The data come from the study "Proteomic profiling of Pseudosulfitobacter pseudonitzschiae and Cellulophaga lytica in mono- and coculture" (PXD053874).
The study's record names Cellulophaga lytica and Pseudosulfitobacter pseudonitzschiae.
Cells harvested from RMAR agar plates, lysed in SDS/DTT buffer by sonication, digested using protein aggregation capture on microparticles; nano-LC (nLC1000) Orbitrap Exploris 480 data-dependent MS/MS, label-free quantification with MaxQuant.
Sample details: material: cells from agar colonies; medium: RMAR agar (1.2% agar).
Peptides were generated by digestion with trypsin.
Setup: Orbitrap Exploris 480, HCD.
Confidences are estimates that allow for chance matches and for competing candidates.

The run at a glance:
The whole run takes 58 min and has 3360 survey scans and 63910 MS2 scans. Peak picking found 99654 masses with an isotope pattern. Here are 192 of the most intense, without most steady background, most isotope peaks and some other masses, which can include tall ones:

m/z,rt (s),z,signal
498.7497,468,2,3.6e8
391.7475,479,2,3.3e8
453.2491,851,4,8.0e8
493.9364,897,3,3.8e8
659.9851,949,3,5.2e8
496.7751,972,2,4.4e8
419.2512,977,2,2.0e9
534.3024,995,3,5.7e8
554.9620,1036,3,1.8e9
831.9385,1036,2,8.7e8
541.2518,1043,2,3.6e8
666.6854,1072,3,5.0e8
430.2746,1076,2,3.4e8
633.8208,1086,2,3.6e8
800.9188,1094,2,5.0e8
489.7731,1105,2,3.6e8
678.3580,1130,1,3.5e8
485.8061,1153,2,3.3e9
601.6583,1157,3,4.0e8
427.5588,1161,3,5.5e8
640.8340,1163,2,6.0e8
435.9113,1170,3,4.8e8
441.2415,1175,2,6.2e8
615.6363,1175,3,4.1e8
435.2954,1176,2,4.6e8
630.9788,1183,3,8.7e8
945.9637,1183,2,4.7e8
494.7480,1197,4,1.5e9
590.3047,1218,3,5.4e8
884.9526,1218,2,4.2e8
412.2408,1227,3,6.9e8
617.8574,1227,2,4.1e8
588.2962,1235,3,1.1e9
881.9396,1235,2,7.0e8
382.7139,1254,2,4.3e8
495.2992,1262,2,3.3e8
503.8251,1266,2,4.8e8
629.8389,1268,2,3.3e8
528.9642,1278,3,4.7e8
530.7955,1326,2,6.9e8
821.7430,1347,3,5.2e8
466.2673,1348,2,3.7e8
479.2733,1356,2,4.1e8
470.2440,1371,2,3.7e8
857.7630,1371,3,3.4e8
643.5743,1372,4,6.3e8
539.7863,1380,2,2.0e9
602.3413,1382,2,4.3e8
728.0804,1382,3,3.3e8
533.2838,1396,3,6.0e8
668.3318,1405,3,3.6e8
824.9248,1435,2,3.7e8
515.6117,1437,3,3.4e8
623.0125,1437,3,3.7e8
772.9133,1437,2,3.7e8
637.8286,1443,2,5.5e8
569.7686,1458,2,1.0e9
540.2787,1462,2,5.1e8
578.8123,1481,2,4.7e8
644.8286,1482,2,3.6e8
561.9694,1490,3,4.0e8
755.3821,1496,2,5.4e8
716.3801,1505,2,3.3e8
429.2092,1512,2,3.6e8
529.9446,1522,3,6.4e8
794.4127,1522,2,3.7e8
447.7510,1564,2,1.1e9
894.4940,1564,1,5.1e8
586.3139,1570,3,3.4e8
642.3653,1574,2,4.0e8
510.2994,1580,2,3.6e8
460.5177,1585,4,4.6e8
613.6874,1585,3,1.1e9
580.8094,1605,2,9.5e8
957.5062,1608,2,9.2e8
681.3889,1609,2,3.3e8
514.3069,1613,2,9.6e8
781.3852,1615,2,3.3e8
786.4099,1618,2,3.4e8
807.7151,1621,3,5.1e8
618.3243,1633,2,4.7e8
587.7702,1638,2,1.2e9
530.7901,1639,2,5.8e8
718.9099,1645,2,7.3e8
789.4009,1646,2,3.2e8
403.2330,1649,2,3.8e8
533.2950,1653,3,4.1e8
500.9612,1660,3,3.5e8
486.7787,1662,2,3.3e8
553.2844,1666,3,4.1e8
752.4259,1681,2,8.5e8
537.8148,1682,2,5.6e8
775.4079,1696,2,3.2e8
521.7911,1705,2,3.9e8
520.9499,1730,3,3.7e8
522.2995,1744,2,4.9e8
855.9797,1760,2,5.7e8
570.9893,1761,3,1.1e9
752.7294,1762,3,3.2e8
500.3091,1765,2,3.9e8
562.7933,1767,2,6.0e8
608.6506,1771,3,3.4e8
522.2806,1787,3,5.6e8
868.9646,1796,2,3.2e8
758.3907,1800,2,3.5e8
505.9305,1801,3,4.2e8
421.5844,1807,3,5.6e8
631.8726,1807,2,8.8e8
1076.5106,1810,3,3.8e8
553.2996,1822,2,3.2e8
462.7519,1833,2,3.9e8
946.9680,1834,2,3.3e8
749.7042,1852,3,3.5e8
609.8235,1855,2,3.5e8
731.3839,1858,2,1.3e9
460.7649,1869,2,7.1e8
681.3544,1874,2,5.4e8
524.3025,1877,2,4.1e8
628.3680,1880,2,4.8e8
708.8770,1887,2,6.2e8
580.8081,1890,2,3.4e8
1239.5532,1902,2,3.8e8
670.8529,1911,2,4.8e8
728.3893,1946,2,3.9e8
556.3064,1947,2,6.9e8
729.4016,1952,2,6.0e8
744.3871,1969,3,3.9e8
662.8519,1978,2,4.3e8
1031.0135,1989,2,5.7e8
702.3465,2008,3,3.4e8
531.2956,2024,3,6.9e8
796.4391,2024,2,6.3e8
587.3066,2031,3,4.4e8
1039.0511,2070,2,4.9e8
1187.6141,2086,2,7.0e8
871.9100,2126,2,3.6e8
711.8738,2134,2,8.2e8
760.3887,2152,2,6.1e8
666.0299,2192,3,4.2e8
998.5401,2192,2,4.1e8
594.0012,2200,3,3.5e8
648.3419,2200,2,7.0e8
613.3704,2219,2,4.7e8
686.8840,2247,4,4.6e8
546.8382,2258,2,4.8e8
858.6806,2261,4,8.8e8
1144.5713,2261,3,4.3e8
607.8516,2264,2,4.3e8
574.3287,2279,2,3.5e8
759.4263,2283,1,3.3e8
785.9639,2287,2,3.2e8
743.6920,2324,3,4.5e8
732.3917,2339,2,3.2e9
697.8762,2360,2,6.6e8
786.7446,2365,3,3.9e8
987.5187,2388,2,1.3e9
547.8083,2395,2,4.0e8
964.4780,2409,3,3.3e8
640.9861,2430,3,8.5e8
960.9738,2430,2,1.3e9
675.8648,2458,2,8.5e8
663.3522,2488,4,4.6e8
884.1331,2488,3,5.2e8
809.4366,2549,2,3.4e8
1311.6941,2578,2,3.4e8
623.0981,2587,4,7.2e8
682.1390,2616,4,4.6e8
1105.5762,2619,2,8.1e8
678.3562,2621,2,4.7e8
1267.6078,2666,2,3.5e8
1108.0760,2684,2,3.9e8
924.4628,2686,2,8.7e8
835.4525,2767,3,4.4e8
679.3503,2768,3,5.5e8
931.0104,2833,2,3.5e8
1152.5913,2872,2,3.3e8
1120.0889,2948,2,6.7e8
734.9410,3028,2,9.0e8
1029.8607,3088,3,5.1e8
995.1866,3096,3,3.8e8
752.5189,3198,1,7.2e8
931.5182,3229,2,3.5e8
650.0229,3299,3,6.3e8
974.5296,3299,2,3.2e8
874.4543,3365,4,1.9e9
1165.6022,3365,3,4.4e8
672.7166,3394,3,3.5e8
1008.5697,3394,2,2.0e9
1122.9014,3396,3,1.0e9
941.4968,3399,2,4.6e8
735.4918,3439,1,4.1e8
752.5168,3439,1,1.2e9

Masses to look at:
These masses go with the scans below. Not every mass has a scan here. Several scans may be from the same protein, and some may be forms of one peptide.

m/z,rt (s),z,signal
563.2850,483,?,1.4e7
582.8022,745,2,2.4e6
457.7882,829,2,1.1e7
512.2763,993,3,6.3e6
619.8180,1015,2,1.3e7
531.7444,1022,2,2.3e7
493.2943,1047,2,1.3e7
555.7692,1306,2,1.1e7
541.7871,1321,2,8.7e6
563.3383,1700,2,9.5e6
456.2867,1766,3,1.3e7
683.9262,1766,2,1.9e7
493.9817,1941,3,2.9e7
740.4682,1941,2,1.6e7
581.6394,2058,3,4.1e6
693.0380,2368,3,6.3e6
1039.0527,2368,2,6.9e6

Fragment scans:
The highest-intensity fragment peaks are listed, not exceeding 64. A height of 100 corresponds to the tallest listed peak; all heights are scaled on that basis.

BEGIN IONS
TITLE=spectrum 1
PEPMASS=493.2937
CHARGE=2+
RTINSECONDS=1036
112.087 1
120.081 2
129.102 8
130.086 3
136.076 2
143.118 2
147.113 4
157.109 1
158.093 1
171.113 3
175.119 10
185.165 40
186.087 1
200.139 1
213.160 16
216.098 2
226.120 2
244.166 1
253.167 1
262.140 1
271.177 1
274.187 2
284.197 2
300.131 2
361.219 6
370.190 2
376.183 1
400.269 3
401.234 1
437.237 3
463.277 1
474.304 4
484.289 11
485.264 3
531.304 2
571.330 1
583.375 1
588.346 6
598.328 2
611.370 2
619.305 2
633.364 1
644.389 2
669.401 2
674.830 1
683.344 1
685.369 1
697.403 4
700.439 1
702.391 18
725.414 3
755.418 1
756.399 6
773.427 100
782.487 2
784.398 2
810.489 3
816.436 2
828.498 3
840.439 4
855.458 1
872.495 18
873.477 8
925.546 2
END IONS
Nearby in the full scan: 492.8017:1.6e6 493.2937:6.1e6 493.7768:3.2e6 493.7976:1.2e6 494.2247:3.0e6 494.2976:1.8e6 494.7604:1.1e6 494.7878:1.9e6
Interpreted peaks: 175.119: y1, 274.187: y2, 361.219: y3, 474.304: y4, 588.346: y5, 702.391: y6, 773.427: y7, 872.495: y8, 213.160: b2, 284.197: b3, 157.109: y1-H2O, 158.093: y1-NH3, 685.369: y6-NH3, 755.418: y7-H2O, 756.399: y7-NH3, 185.165: a2, 484.289: precursor-H2O++, 143.118: int(VA-CO), 171.113: int(VA), 186.087: int(AN), 300.131: int(ANN), 112.087: imm R-NH3
Sequences that fit:
- IVANNLSVR (confident)
Protein: ParB-like partition protein (Celly_0248, F0RH45)

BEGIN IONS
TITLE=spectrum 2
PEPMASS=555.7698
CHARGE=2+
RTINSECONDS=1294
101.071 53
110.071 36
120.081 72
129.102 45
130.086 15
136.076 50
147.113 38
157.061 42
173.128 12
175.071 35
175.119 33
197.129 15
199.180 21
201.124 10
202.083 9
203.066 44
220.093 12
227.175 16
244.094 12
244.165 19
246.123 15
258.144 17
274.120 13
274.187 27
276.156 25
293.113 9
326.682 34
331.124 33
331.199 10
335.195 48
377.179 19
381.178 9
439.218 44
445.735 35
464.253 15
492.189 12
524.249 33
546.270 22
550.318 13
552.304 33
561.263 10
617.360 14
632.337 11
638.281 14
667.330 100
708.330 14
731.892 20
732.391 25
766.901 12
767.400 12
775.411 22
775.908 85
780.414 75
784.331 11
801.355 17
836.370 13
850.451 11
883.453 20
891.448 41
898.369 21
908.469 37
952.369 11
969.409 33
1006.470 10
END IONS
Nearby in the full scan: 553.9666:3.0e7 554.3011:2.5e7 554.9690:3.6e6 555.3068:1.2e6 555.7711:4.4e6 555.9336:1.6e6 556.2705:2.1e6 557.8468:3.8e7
Interpreted peaks: 147.113: y1, 276.156: y2, 439.218: y3, 552.304: y4, 667.330: y5, 780.414: y6, 908.469: y7, 203.066: b2, 331.124: b3, 129.102: y1-H2O, 130.086: y1-NH3, 258.144: y2-H2O, 891.448: y7-NH3, 445.735: y7-H2O++, 1006.470: y8-NH3, 175.071: a2, 101.071: imm Q, 136.076: imm Y
Sequences that fit:
- SDQIDLYEK (confident)
Protein: ParB-like partition protein (Celly_0248, F0RH45)

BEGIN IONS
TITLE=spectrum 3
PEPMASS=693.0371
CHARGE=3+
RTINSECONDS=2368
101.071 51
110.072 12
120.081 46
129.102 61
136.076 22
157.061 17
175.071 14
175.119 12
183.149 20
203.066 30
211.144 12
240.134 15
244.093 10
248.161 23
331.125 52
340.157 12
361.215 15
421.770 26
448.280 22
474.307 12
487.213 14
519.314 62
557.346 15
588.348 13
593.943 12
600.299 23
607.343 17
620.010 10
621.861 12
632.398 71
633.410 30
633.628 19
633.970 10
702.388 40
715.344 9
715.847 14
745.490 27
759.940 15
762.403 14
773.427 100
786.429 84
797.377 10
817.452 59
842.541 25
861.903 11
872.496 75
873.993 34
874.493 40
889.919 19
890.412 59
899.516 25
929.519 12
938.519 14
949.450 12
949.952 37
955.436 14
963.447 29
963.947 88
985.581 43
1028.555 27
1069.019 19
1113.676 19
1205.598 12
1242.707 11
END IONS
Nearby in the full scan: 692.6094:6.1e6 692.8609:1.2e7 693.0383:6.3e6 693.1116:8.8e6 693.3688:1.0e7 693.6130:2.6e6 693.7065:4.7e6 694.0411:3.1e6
Relative to scan 2, the neutral mass is about 966.56 Da heavier. Recurring here: that scan's b2 and b3. Moved by the same mass: that scan's y1 to 1113.676 (y10 here), y2 to 1242.707 (y11 here).
Interpreted peaks: 175.119: y1, 361.215: y3, 474.307: y4, 588.348: y5, 702.388: y6, 773.427: y7, 872.496: y8, 985.581: y9, 1113.676: y10, 557.346: y10++, 1242.707: y11, 621.861: y11++, 759.940: y13++, 817.452: y14++, 873.993: y15++, 203.066: b2, 331.125: b3, 1205.598: b10, 929.519: y16-NH3++, 175.071: a2, 101.071: imm Q, 136.076: imm Y, 874.493: y15++ iso1
Sequences that fit:
- SDQIDLYEKIVANNLSVR (confident)
Protein: ParB-like partition protein (Celly_0248, F0RH45)
Probable co-eluting peptide: DKTKQDWINYHYEGFPLIASLTK (4+), giving 248.161: y2, 448.280: y4, 519.314: y5, 632.398: y6, 842.541: y8

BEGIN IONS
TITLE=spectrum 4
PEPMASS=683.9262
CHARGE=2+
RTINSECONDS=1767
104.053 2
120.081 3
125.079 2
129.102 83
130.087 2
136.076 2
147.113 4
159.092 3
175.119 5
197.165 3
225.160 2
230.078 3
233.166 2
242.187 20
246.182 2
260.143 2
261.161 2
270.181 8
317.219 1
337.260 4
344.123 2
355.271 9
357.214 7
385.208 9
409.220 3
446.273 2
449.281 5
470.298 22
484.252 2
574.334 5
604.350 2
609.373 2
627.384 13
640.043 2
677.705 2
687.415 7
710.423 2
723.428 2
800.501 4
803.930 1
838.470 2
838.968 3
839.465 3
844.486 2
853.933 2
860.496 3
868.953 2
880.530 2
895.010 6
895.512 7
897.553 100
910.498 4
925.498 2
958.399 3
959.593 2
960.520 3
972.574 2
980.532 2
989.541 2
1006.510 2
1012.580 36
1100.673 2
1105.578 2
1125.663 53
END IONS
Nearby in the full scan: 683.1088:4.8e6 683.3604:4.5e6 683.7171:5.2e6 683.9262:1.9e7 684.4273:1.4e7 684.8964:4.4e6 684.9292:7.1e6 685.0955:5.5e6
Interpreted peaks: 175.119: y1, 446.273: y4, 574.334: y5, 687.415: y6, 800.501: y7, 897.553: y8, 449.281: y8++, 1012.580: y9, 1125.663: y10, 627.384: y11++, 242.187: b2, 355.271: b3, 470.298: b4, 880.530: y8-NH3, 225.160: b2-NH3, 337.260: b3-H2O, 357.214: int(KLD)
Sequences that fit:
- LKLDPIIQTGIR (confident)
Protein: ParB-like partition protein (Celly_0248, F0RH45)

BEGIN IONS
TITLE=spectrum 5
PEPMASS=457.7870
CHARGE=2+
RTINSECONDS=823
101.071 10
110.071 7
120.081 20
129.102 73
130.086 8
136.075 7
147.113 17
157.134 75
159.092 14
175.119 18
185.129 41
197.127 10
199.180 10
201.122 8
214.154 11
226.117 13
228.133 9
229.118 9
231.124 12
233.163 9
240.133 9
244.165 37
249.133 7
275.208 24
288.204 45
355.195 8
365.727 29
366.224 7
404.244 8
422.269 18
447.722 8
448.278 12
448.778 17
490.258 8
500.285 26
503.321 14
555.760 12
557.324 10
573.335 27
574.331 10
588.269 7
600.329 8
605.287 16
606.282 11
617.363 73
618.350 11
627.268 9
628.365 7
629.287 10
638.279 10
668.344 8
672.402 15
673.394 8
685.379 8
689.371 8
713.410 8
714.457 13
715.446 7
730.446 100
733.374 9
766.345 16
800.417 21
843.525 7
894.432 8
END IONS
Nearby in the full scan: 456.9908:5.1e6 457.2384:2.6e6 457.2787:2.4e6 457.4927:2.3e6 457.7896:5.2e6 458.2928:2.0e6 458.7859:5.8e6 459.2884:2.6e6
Interpreted peaks: 147.113: y1, 275.208: y2, 503.321: y4, 617.363: y5, 730.446: y6, 365.727: y6++, 843.525: y7, 422.269: y7++, 185.129: b2, 129.102: y1-H2O, 130.086: y1-NH3, 157.134: a2, 448.778: precursor-H2O++, 201.122: int(VE-CO), 228.133: int(IN), 229.118: int(VE)
Sequences that fit:
- ALINVEKK (confident)
Protein: ParB-like partition protein (Celly_0248, F0RH45)

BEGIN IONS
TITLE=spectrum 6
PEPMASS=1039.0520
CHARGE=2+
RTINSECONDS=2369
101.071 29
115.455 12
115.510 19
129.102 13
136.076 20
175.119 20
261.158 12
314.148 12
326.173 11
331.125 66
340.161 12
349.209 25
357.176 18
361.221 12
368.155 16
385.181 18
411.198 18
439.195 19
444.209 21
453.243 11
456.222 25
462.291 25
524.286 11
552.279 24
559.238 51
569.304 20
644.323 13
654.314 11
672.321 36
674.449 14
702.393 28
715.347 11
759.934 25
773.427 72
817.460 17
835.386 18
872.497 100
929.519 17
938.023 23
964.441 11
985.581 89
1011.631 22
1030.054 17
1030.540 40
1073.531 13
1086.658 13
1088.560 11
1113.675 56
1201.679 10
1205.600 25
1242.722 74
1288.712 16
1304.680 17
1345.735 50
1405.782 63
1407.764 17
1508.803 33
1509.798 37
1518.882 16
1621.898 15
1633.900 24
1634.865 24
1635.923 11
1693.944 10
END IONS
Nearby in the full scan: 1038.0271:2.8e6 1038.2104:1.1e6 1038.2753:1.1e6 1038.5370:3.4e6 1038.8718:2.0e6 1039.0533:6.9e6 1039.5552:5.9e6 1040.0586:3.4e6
The same neutral mass as scan 3, at another charge and at about the same time. The peaks in common include that scan's y6, y7, y8, y9, y10, y11, y13++ and y14++.
Interpreted peaks: 175.119: y1, 361.221: y3, 702.393: y6, 773.427: y7, 872.497: y8, 985.581: y9, 1113.675: y10, 1242.722: y11, 1405.782: y12, 1518.882: y13, 759.934: y13++, 1633.900: y14, 817.460: y14++, 938.023: y16++, 331.125: b3, 444.209: b4, 559.238: b5, 672.321: b6, 835.386: b7, 964.441: b8, 1205.600: b10, 1304.680: b11, 929.519: y16-NH3++, 654.314: b6-H2O, 644.323: b11-NH3++, 1030.054: precursor-H2O++, 1030.540: precursor-NH3++, 357.176: int(DQI), 101.071: imm Q, 136.076: imm Y
Sequences that fit:
- SDQIDLYEKIVANNLSVR (confident)
Protein: ParB-like partition protein (Celly_0248, F0RH45)

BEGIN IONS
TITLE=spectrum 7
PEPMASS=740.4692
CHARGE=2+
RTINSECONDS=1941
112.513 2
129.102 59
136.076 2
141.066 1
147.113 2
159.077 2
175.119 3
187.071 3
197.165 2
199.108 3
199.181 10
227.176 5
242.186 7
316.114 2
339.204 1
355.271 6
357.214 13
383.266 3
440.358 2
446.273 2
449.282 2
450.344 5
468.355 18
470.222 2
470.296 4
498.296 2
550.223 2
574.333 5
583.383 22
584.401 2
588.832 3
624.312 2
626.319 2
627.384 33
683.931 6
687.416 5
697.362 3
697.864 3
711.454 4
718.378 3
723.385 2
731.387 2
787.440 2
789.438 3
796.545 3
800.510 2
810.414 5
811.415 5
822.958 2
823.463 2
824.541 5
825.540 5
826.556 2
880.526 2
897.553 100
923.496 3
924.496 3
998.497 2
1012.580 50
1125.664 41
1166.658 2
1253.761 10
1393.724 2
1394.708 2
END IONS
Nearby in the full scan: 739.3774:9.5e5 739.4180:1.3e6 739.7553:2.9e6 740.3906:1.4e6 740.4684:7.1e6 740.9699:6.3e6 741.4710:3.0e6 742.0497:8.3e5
Compared with scan 4, this peptide measures about 113.09 Da heavier. The peaks in common include scan 4's y4, y5, y6, y8, y8++, y9, y10 and y11++. Shifted by that mass: scan 4's b2 to 355.271 (b3 here), b3 to 468.355 (b4 here), b4 to 583.383 (b5 here).
Interpreted peaks: 175.119: y1, 446.273: y4, 574.333: y5, 687.416: y6, 897.553: y8, 449.282: y8++, 1012.580: y9, 1125.664: y10, 1253.761: y11, 627.384: y11++, 683.931: y12++, 227.176: b2, 355.271: b3, 468.355: b4, 583.383: b5, 880.526: y8-NH3, 450.344: b4-H2O, 199.181: a2, 440.358: a4, 141.066: int(TG-H2O), 159.077: int(TG), 242.186: int(LK), 357.214: int(KLD), 470.296: int(LKLD)
Sequences that fit:
- LLKLDPIIQTGIR (confident)
Protein: ParB-like partition protein (Celly_0248, F0RH45)

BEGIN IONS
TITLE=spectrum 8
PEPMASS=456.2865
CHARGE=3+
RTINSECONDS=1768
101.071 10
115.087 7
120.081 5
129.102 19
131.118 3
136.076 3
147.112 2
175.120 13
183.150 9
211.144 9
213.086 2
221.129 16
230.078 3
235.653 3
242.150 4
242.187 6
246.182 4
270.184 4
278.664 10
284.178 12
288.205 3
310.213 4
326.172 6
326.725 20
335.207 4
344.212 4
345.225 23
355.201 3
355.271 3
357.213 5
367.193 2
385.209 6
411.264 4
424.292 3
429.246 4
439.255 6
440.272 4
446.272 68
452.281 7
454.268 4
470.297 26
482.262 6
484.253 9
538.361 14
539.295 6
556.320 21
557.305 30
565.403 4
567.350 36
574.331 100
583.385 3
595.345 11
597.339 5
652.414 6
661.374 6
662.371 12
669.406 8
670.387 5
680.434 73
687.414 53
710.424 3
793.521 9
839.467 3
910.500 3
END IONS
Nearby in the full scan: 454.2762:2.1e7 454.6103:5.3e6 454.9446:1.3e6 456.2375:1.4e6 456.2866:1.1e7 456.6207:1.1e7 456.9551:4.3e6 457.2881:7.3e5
Same neutral mass as scan 4, at another charge and at about the same time. The peaks in common include that scan's b2, b3, b4, y1, y4, y5 and y6.
Interpreted peaks: 175.120: y1, 288.205: y2, 345.225: y3, 446.272: y4, 574.331: y5, 687.414: y6, 344.212: y6++, 242.187: b2, 355.271: b3, 470.297: b4, 235.653: b4++, 567.350: b5, 284.178: b5++, 680.434: b6, 793.521: b7, 429.246: y4-NH3, 556.320: y5-H2O, 557.305: y5-NH3, 278.664: y5-H2O++, 669.406: y6-H2O, 670.387: y6-NH3, 335.207: y6-H2O++, 440.272: y8-H2O++, 452.281: b4-H2O, 183.150: int(PI-CO), 211.144: int(PI), 213.086: int(DP), 242.150: int(IQ), 326.172: int(LDP), 357.213: int(KLD), 439.255: int(LDPI), 454.268: int(KLDP), 101.071: imm Q
Sequences that fit:
- LKLDPIIQTGIR (confident)
Protein: ParB-like partition protein (Celly_0248, F0RH45)

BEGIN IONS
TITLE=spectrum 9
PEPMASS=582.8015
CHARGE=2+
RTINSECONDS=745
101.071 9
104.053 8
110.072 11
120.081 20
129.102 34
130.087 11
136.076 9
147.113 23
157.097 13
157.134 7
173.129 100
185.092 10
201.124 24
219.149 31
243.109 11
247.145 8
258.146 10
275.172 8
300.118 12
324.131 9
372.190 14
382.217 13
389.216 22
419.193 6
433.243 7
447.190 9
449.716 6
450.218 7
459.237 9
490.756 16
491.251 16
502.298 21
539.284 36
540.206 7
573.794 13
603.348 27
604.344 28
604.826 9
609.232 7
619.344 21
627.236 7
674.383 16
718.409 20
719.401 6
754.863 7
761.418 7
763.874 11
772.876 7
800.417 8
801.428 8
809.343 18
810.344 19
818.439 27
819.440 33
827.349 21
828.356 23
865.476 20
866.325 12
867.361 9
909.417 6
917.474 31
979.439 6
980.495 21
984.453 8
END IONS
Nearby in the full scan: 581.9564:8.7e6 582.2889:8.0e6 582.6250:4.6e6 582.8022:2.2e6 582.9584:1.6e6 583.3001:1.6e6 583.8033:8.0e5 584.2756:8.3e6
Interpreted peaks: 147.113: y1, 491.251: y5, 619.344: y6, 718.409: y7, 865.476: y8, 433.243: y8++, 980.495: y9, 490.756: y9++, 539.284: y10++, 185.092: b2, 300.118: b3, 447.190: b4, 129.102: y1-H2O, 130.087: y1-NH3, 201.124: y2-NH3, 157.097: a2, 419.193: a4, 573.794: precursor-H2O++, 120.081: imm F
Sequences that fit:
- SPDFVKEGSAK (confident)
Protein: ParB-like partition protein (Celly_0248, F0RH45)

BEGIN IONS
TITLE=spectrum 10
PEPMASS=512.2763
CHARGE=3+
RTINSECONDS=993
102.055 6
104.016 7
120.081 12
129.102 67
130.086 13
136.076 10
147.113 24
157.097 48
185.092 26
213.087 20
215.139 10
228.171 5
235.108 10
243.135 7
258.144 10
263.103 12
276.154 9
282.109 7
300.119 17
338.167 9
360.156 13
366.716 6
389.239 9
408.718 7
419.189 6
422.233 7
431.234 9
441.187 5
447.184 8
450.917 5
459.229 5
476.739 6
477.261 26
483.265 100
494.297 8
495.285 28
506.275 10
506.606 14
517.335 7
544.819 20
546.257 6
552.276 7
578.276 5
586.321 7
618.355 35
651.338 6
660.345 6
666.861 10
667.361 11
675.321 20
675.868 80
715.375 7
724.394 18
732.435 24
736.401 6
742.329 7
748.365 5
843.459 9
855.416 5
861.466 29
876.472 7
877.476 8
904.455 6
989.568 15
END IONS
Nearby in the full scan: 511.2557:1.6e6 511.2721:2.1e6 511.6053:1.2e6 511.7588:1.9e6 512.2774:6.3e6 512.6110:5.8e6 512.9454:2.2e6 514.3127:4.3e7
Compared with scan 9, the neutral mass is about 370.22 Da heavier. Shared peaks include scan 9's b2, b3, b4 and y1. Moved by the same mass, divided by the ion's charge: that scan's y5 to 861.466 (y8 here), y6 to 989.568 (y9 here), y8++ to 618.355 (y11++ here), y9++ to 675.868 (y12++ here), y10++ to 724.394 (y13++ here).
Interpreted peaks: 147.113: y1, 276.154: y2, 389.239: y3, 517.335: y4, 366.716: y7++, 861.466: y8, 431.234: y8++, 989.568: y9, 495.285: y9++, 544.819: y10++, 618.355: y11++, 675.868: y12++, 450.917: y12+++, 724.394: y13++, 483.265: y13+++, 185.092: b2, 300.119: b3, 447.184: b4, 546.257: b5, 129.102: y1-H2O, 130.086: y1-NH3, 258.144: y2-H2O, 843.459: y8-H2O, 422.233: y8-H2O++, 666.861: y12-H2O++, 667.361: y12-NH3++, 282.109: b3-H2O, 157.097: a2, 506.275: precursor-H2O+++, 213.087: int(PD), 215.139: int(IE-CO), 228.171: int(VK), 235.108: int(DF-CO), 243.135: int(IE), 263.103: int(DF), 360.156: int(PDF), 102.055: imm E, 120.081: imm F, 506.606: precursor-H2O+++ iso1
Sequences that fit:
- SPDFVKEGSAKIEK (confident)
Protein: ParB-like partition protein (Celly_0248, F0RH45)

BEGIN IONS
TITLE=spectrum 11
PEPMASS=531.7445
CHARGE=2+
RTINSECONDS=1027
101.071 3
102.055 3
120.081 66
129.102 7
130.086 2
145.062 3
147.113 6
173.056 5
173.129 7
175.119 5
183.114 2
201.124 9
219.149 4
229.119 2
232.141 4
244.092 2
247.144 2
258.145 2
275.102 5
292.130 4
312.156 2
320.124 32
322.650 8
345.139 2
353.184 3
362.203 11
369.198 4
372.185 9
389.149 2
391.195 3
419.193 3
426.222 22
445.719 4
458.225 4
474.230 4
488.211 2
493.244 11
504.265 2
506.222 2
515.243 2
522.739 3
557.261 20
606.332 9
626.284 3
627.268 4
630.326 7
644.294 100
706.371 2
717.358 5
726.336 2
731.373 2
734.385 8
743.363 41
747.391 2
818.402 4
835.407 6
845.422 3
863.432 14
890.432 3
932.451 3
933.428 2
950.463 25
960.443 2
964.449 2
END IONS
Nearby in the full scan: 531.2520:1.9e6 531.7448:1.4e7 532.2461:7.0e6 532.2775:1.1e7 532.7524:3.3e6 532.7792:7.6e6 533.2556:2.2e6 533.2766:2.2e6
Interpreted peaks: 175.119: y1, 232.141: y2, 369.198: y3, 426.222: y4, 557.261: y5, 644.294: y6, 322.650: y6++, 743.363: y7, 372.185: y7++, 890.432: y8, 445.719: y8++, 474.230: y9++, 173.056: b2, 320.124: b3, 419.193: b4, 506.222: b5, 626.284: y6-H2O, 627.268: y6-NH3, 726.336: y7-NH3, 488.211: b5-H2O, 145.062: a2, 292.130: a3, 522.739: precursor-H2O++, 219.149: int(FV-CO), 247.144: int(FV), 120.081: imm F
Sequences that fit:
- DGFVSMGHGR (confident)
Protein: ParB-like partition protein (Celly_0248, F0RH45)
Probable co-eluting peptide: GDASTPEAWK (2+), giving 147.113: y1, 244.092: b3, 630.326: y5, 731.373: y6, 818.402: y7

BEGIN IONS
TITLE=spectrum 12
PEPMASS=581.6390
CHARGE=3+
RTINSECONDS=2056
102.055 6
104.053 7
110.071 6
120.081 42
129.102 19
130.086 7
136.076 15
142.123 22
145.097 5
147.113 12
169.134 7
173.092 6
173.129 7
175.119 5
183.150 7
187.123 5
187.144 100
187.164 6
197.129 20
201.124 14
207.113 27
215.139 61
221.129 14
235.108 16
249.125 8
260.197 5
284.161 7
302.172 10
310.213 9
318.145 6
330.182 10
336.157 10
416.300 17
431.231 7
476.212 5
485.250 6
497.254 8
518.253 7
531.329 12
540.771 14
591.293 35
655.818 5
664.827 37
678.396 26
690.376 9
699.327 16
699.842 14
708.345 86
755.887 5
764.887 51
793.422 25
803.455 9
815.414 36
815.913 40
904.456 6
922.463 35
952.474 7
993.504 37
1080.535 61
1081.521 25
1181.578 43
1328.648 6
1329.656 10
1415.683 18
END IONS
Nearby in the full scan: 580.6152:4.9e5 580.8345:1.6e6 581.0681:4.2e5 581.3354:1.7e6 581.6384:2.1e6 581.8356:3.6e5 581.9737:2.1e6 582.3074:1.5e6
Interpreted peaks: 147.113: y1, 260.197: y2, 416.300: y3, 531.329: y4, 678.396: y5, 793.422: y6, 922.463: y7, 993.504: y8, 497.254: y8++, 1080.535: y9, 540.771: y9++, 1181.578: y10, 591.293: y10++, 1328.648: y11, 664.827: y11++, 1415.683: y12, 708.345: y12++, 764.887: y13++, 815.414: y14++, 215.139: b2, 129.102: y1-H2O, 130.086: y1-NH3, 904.456: y7-H2O, 655.818: y11-H2O++, 755.887: y13-H2O++, 197.129: b2-H2O, 310.213: b3-H2O, 187.144: a2, 173.129: int(IS-CO), 201.124: int(IS), 207.113: int(SF-CO), 221.129: int(FT-CO), 235.108: int(SF), 249.125: int(FT), 284.161: int(TIS-H2O), 302.172: int(TIS), 318.145: int(SFT-H2O), 336.157: int(SFT), 102.055: imm E, 120.081: imm F, 815.913: y14++ iso1
Sequences that fit:
- ITISFTSAEDFDRLK (confident)
Protein: ParB-like partition protein (Celly_0248, F0RH45)

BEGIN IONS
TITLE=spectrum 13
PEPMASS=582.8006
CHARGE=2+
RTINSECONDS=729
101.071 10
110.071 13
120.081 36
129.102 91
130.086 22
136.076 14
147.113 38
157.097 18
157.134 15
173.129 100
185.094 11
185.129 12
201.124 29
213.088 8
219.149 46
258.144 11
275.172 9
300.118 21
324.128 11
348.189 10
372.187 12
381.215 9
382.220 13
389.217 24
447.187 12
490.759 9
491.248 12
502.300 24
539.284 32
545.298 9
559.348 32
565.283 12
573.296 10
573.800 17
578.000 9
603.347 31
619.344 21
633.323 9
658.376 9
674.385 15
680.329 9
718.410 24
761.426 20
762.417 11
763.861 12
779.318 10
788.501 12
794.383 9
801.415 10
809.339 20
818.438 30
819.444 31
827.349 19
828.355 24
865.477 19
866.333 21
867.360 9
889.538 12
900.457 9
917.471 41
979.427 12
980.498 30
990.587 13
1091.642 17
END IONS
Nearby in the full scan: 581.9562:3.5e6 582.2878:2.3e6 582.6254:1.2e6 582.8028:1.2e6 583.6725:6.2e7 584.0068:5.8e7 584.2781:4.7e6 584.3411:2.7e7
Same precursor as scan 9 and at about the same time. Recurring here: scan 9's y1, y5, y6, y7, y8, y9, y9++ and y10++.
Interpreted peaks: 147.113: y1, 491.248: y5, 619.344: y6, 718.410: y7, 865.477: y8, 980.498: y9, 490.759: y9++, 539.284: y10++, 185.094: b2, 300.118: b3, 447.187: b4, 129.102: y1-H2O, 130.086: y1-NH3, 201.124: y2-NH3, 157.097: a2, 573.800: precursor-H2O++, 120.081: imm F
Sequences that fit:
- SPDFVKEGSAK (confident)
Protein: ParB-like partition protein (Celly_0248, F0RH45)
Probable co-eluting peptide: KVESTITTTTKPTTIK (3+), giving 545.298: b5, 559.348: y5, 658.376: b6, 889.538: y8, 990.587: y9

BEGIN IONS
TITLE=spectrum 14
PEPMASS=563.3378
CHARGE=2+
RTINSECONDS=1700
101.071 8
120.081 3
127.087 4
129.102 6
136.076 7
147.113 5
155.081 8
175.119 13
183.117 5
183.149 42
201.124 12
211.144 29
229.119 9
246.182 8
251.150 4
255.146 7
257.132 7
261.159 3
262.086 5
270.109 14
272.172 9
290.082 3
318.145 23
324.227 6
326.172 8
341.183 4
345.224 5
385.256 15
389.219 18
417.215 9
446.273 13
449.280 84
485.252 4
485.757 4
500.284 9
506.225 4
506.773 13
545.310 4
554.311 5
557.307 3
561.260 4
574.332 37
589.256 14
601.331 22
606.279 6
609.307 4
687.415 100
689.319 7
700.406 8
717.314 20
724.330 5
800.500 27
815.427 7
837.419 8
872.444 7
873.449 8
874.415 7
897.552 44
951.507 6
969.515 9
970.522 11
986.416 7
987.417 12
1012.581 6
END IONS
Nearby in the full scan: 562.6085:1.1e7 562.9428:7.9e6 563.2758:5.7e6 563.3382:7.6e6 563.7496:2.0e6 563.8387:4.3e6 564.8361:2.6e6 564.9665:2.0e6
Relative to scan 8, the neutral mass is about 241.18 Da lighter. The peaks in common include that scan's y1, y3, y4, y5 and y6. Shifted by that mass: that scan's b4 to 229.119 (b2 here), b5 to 326.172 (b3 here).
Interpreted peaks: 175.119: y1, 345.224: y3, 446.273: y4, 574.332: y5, 687.415: y6, 800.500: y7, 897.552: y8, 449.280: y8++, 1012.581: y9, 229.119: b2, 326.172: b3, 557.307: y5-NH3, 201.124: a2, 183.149: int(PI-CO), 211.144: int(PI), 324.227: int(PII), 101.071: imm Q
Sequences that fit:
- LDPIIQTGIR (confident)
Protein: ParB-like partition protein (Celly_0248, F0RH45)
Probable co-eluting peptide: DRWMQPGDVTDIPR (3+), giving 272.172: y2, 385.256: y3, 500.284: y4, 589.256: b4, 601.331: y5, 717.314: b5, 815.427: y7, 872.444: y8, 986.416: b8

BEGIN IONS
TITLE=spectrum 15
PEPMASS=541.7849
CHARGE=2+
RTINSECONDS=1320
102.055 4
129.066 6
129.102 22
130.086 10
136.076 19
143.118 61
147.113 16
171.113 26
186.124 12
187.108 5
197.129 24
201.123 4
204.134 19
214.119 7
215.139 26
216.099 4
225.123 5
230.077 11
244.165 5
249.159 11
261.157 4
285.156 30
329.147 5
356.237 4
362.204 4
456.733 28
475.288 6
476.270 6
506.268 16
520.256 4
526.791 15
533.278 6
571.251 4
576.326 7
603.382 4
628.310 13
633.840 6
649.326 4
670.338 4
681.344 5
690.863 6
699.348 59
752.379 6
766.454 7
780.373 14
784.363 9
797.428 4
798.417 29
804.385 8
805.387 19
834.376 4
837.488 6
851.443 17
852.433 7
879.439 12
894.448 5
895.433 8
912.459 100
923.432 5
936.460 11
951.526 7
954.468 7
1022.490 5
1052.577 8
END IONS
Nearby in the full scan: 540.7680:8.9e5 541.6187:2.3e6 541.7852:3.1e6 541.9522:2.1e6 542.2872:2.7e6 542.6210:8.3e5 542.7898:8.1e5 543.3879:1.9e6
Interpreted peaks: 147.113: y1, 204.134: y2, 261.157: y3, 784.363: y7, 912.459: y8, 456.733: y8++, 506.268: y9++, 171.113: b2, 879.439: b8, 936.460: b9, 129.102: y1-H2O, 130.086: y1-NH3, 186.124: y2-H2O, 187.108: y2-NH3, 894.448: y8-H2O, 895.433: y8-NH3, 805.387: b7-NH3, 143.118: a2, 851.443: a8, 533.278: precursor-NH3++, 102.055: imm E
Sequences that fit:
- AVKEHQEGGK (confident)
Protein: ParB-like partition protein (Celly_0248, F0RH45)

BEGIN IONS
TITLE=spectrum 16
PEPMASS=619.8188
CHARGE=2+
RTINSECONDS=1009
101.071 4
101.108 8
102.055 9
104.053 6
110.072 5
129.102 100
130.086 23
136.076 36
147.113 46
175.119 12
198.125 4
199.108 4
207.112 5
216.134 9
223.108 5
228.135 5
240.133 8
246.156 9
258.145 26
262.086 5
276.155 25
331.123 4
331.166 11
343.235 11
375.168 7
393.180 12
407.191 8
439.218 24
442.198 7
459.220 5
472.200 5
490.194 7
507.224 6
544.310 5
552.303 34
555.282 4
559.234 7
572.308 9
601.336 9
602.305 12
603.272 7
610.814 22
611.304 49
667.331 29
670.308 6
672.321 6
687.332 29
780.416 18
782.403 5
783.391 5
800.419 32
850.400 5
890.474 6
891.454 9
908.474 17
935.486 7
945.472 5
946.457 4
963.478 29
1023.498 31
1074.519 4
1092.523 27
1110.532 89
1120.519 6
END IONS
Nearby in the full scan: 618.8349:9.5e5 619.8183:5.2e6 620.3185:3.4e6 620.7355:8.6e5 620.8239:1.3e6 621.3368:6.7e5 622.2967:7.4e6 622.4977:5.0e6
Relative to scan 2, this peptide measures about 128.10 Da heavier. Recurring here: that scan's y1, y2, y3, y4, y5, y6 and y7. Shifted by that mass: scan 2's b3 to 459.220 (b4 here).
Interpreted peaks: 147.113: y1, 276.155: y2, 439.218: y3, 552.303: y4, 667.331: y5, 780.416: y6, 908.474: y7, 1023.498: y8, 1110.532: y9, 216.134: b2, 459.220: b4, 572.308: b5, 687.332: b6, 800.419: b7, 963.478: b8, 1092.523: b9, 129.102: y1-H2O, 130.086: y1-NH3, 258.145: y2-H2O, 891.454: y7-NH3, 198.125: b2-H2O, 199.108: b2-NH3, 442.198: b4-NH3, 555.282: b5-NH3, 670.308: b6-NH3, 782.403: b7-H2O, 783.391: b7-NH3, 945.472: b8-H2O, 946.457: b8-NH3, 1074.519: b9-H2O, 101.108: a1, 544.310: a5, 935.486: a8, 610.814: precursor-H2O++, 611.304: precursor-NH3++, 331.123: int(SDQ), 101.071: imm Q, 102.055: imm E, 136.076: imm Y
Sequences that fit:
- KSDQIDLYEK (confident)
Protein: ParB-like partition protein (Celly_0248, F0RH45)

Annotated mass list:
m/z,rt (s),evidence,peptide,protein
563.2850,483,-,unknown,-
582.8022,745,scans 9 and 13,SPDFVKEGSAK,ParB-like partition protein (F0RH45)
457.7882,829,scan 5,ALINVEKK,ParB-like partition protein (F0RH45)
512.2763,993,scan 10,SPDFVKEGSAKIEK,ParB-like partition protein (F0RH45)
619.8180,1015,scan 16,KSDQIDLYEK,ParB-like partition protein (F0RH45)
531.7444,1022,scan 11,DGFVSMGHGR,ParB-like partition protein (F0RH45)
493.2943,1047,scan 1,IVANNLSVR,ParB-like partition protein (F0RH45)
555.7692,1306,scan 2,SDQIDLYEK,ParB-like partition protein (F0RH45)
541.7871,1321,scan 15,AVKEHQEGGK,ParB-like partition protein (F0RH45)
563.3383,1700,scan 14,LDPIIQTGIR,ParB-like partition protein (F0RH45)
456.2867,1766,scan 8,LKLDPIIQTGIR,ParB-like partition protein (F0RH45)
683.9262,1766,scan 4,LKLDPIIQTGIR,ParB-like partition protein (F0RH45)
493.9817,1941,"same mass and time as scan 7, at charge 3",LLKLDPIIQTGIR,ParB-like partition protein (F0RH45)
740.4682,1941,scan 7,LLKLDPIIQTGIR,ParB-like partition protein (F0RH45)
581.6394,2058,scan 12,ITISFTSAEDFDRLK,ParB-like partition protein (F0RH45)
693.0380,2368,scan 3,SDQIDLYEKIVANNLSVR,ParB-like partition protein (F0RH45)
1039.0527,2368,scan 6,SDQIDLYEKIVANNLSVR,ParB-like partition protein (F0RH45)

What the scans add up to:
- Scans 1, 2, 3, 4, 5, 6, 7, 8, 9, 10, 11, 12, 13, 14, 15 and 16: 13 peptides of ParB-like partition protein (Celly_0248, F0RH45). These scans cover residues 176-224, 229-238, 250-263 and 281-295 of its 301 residues.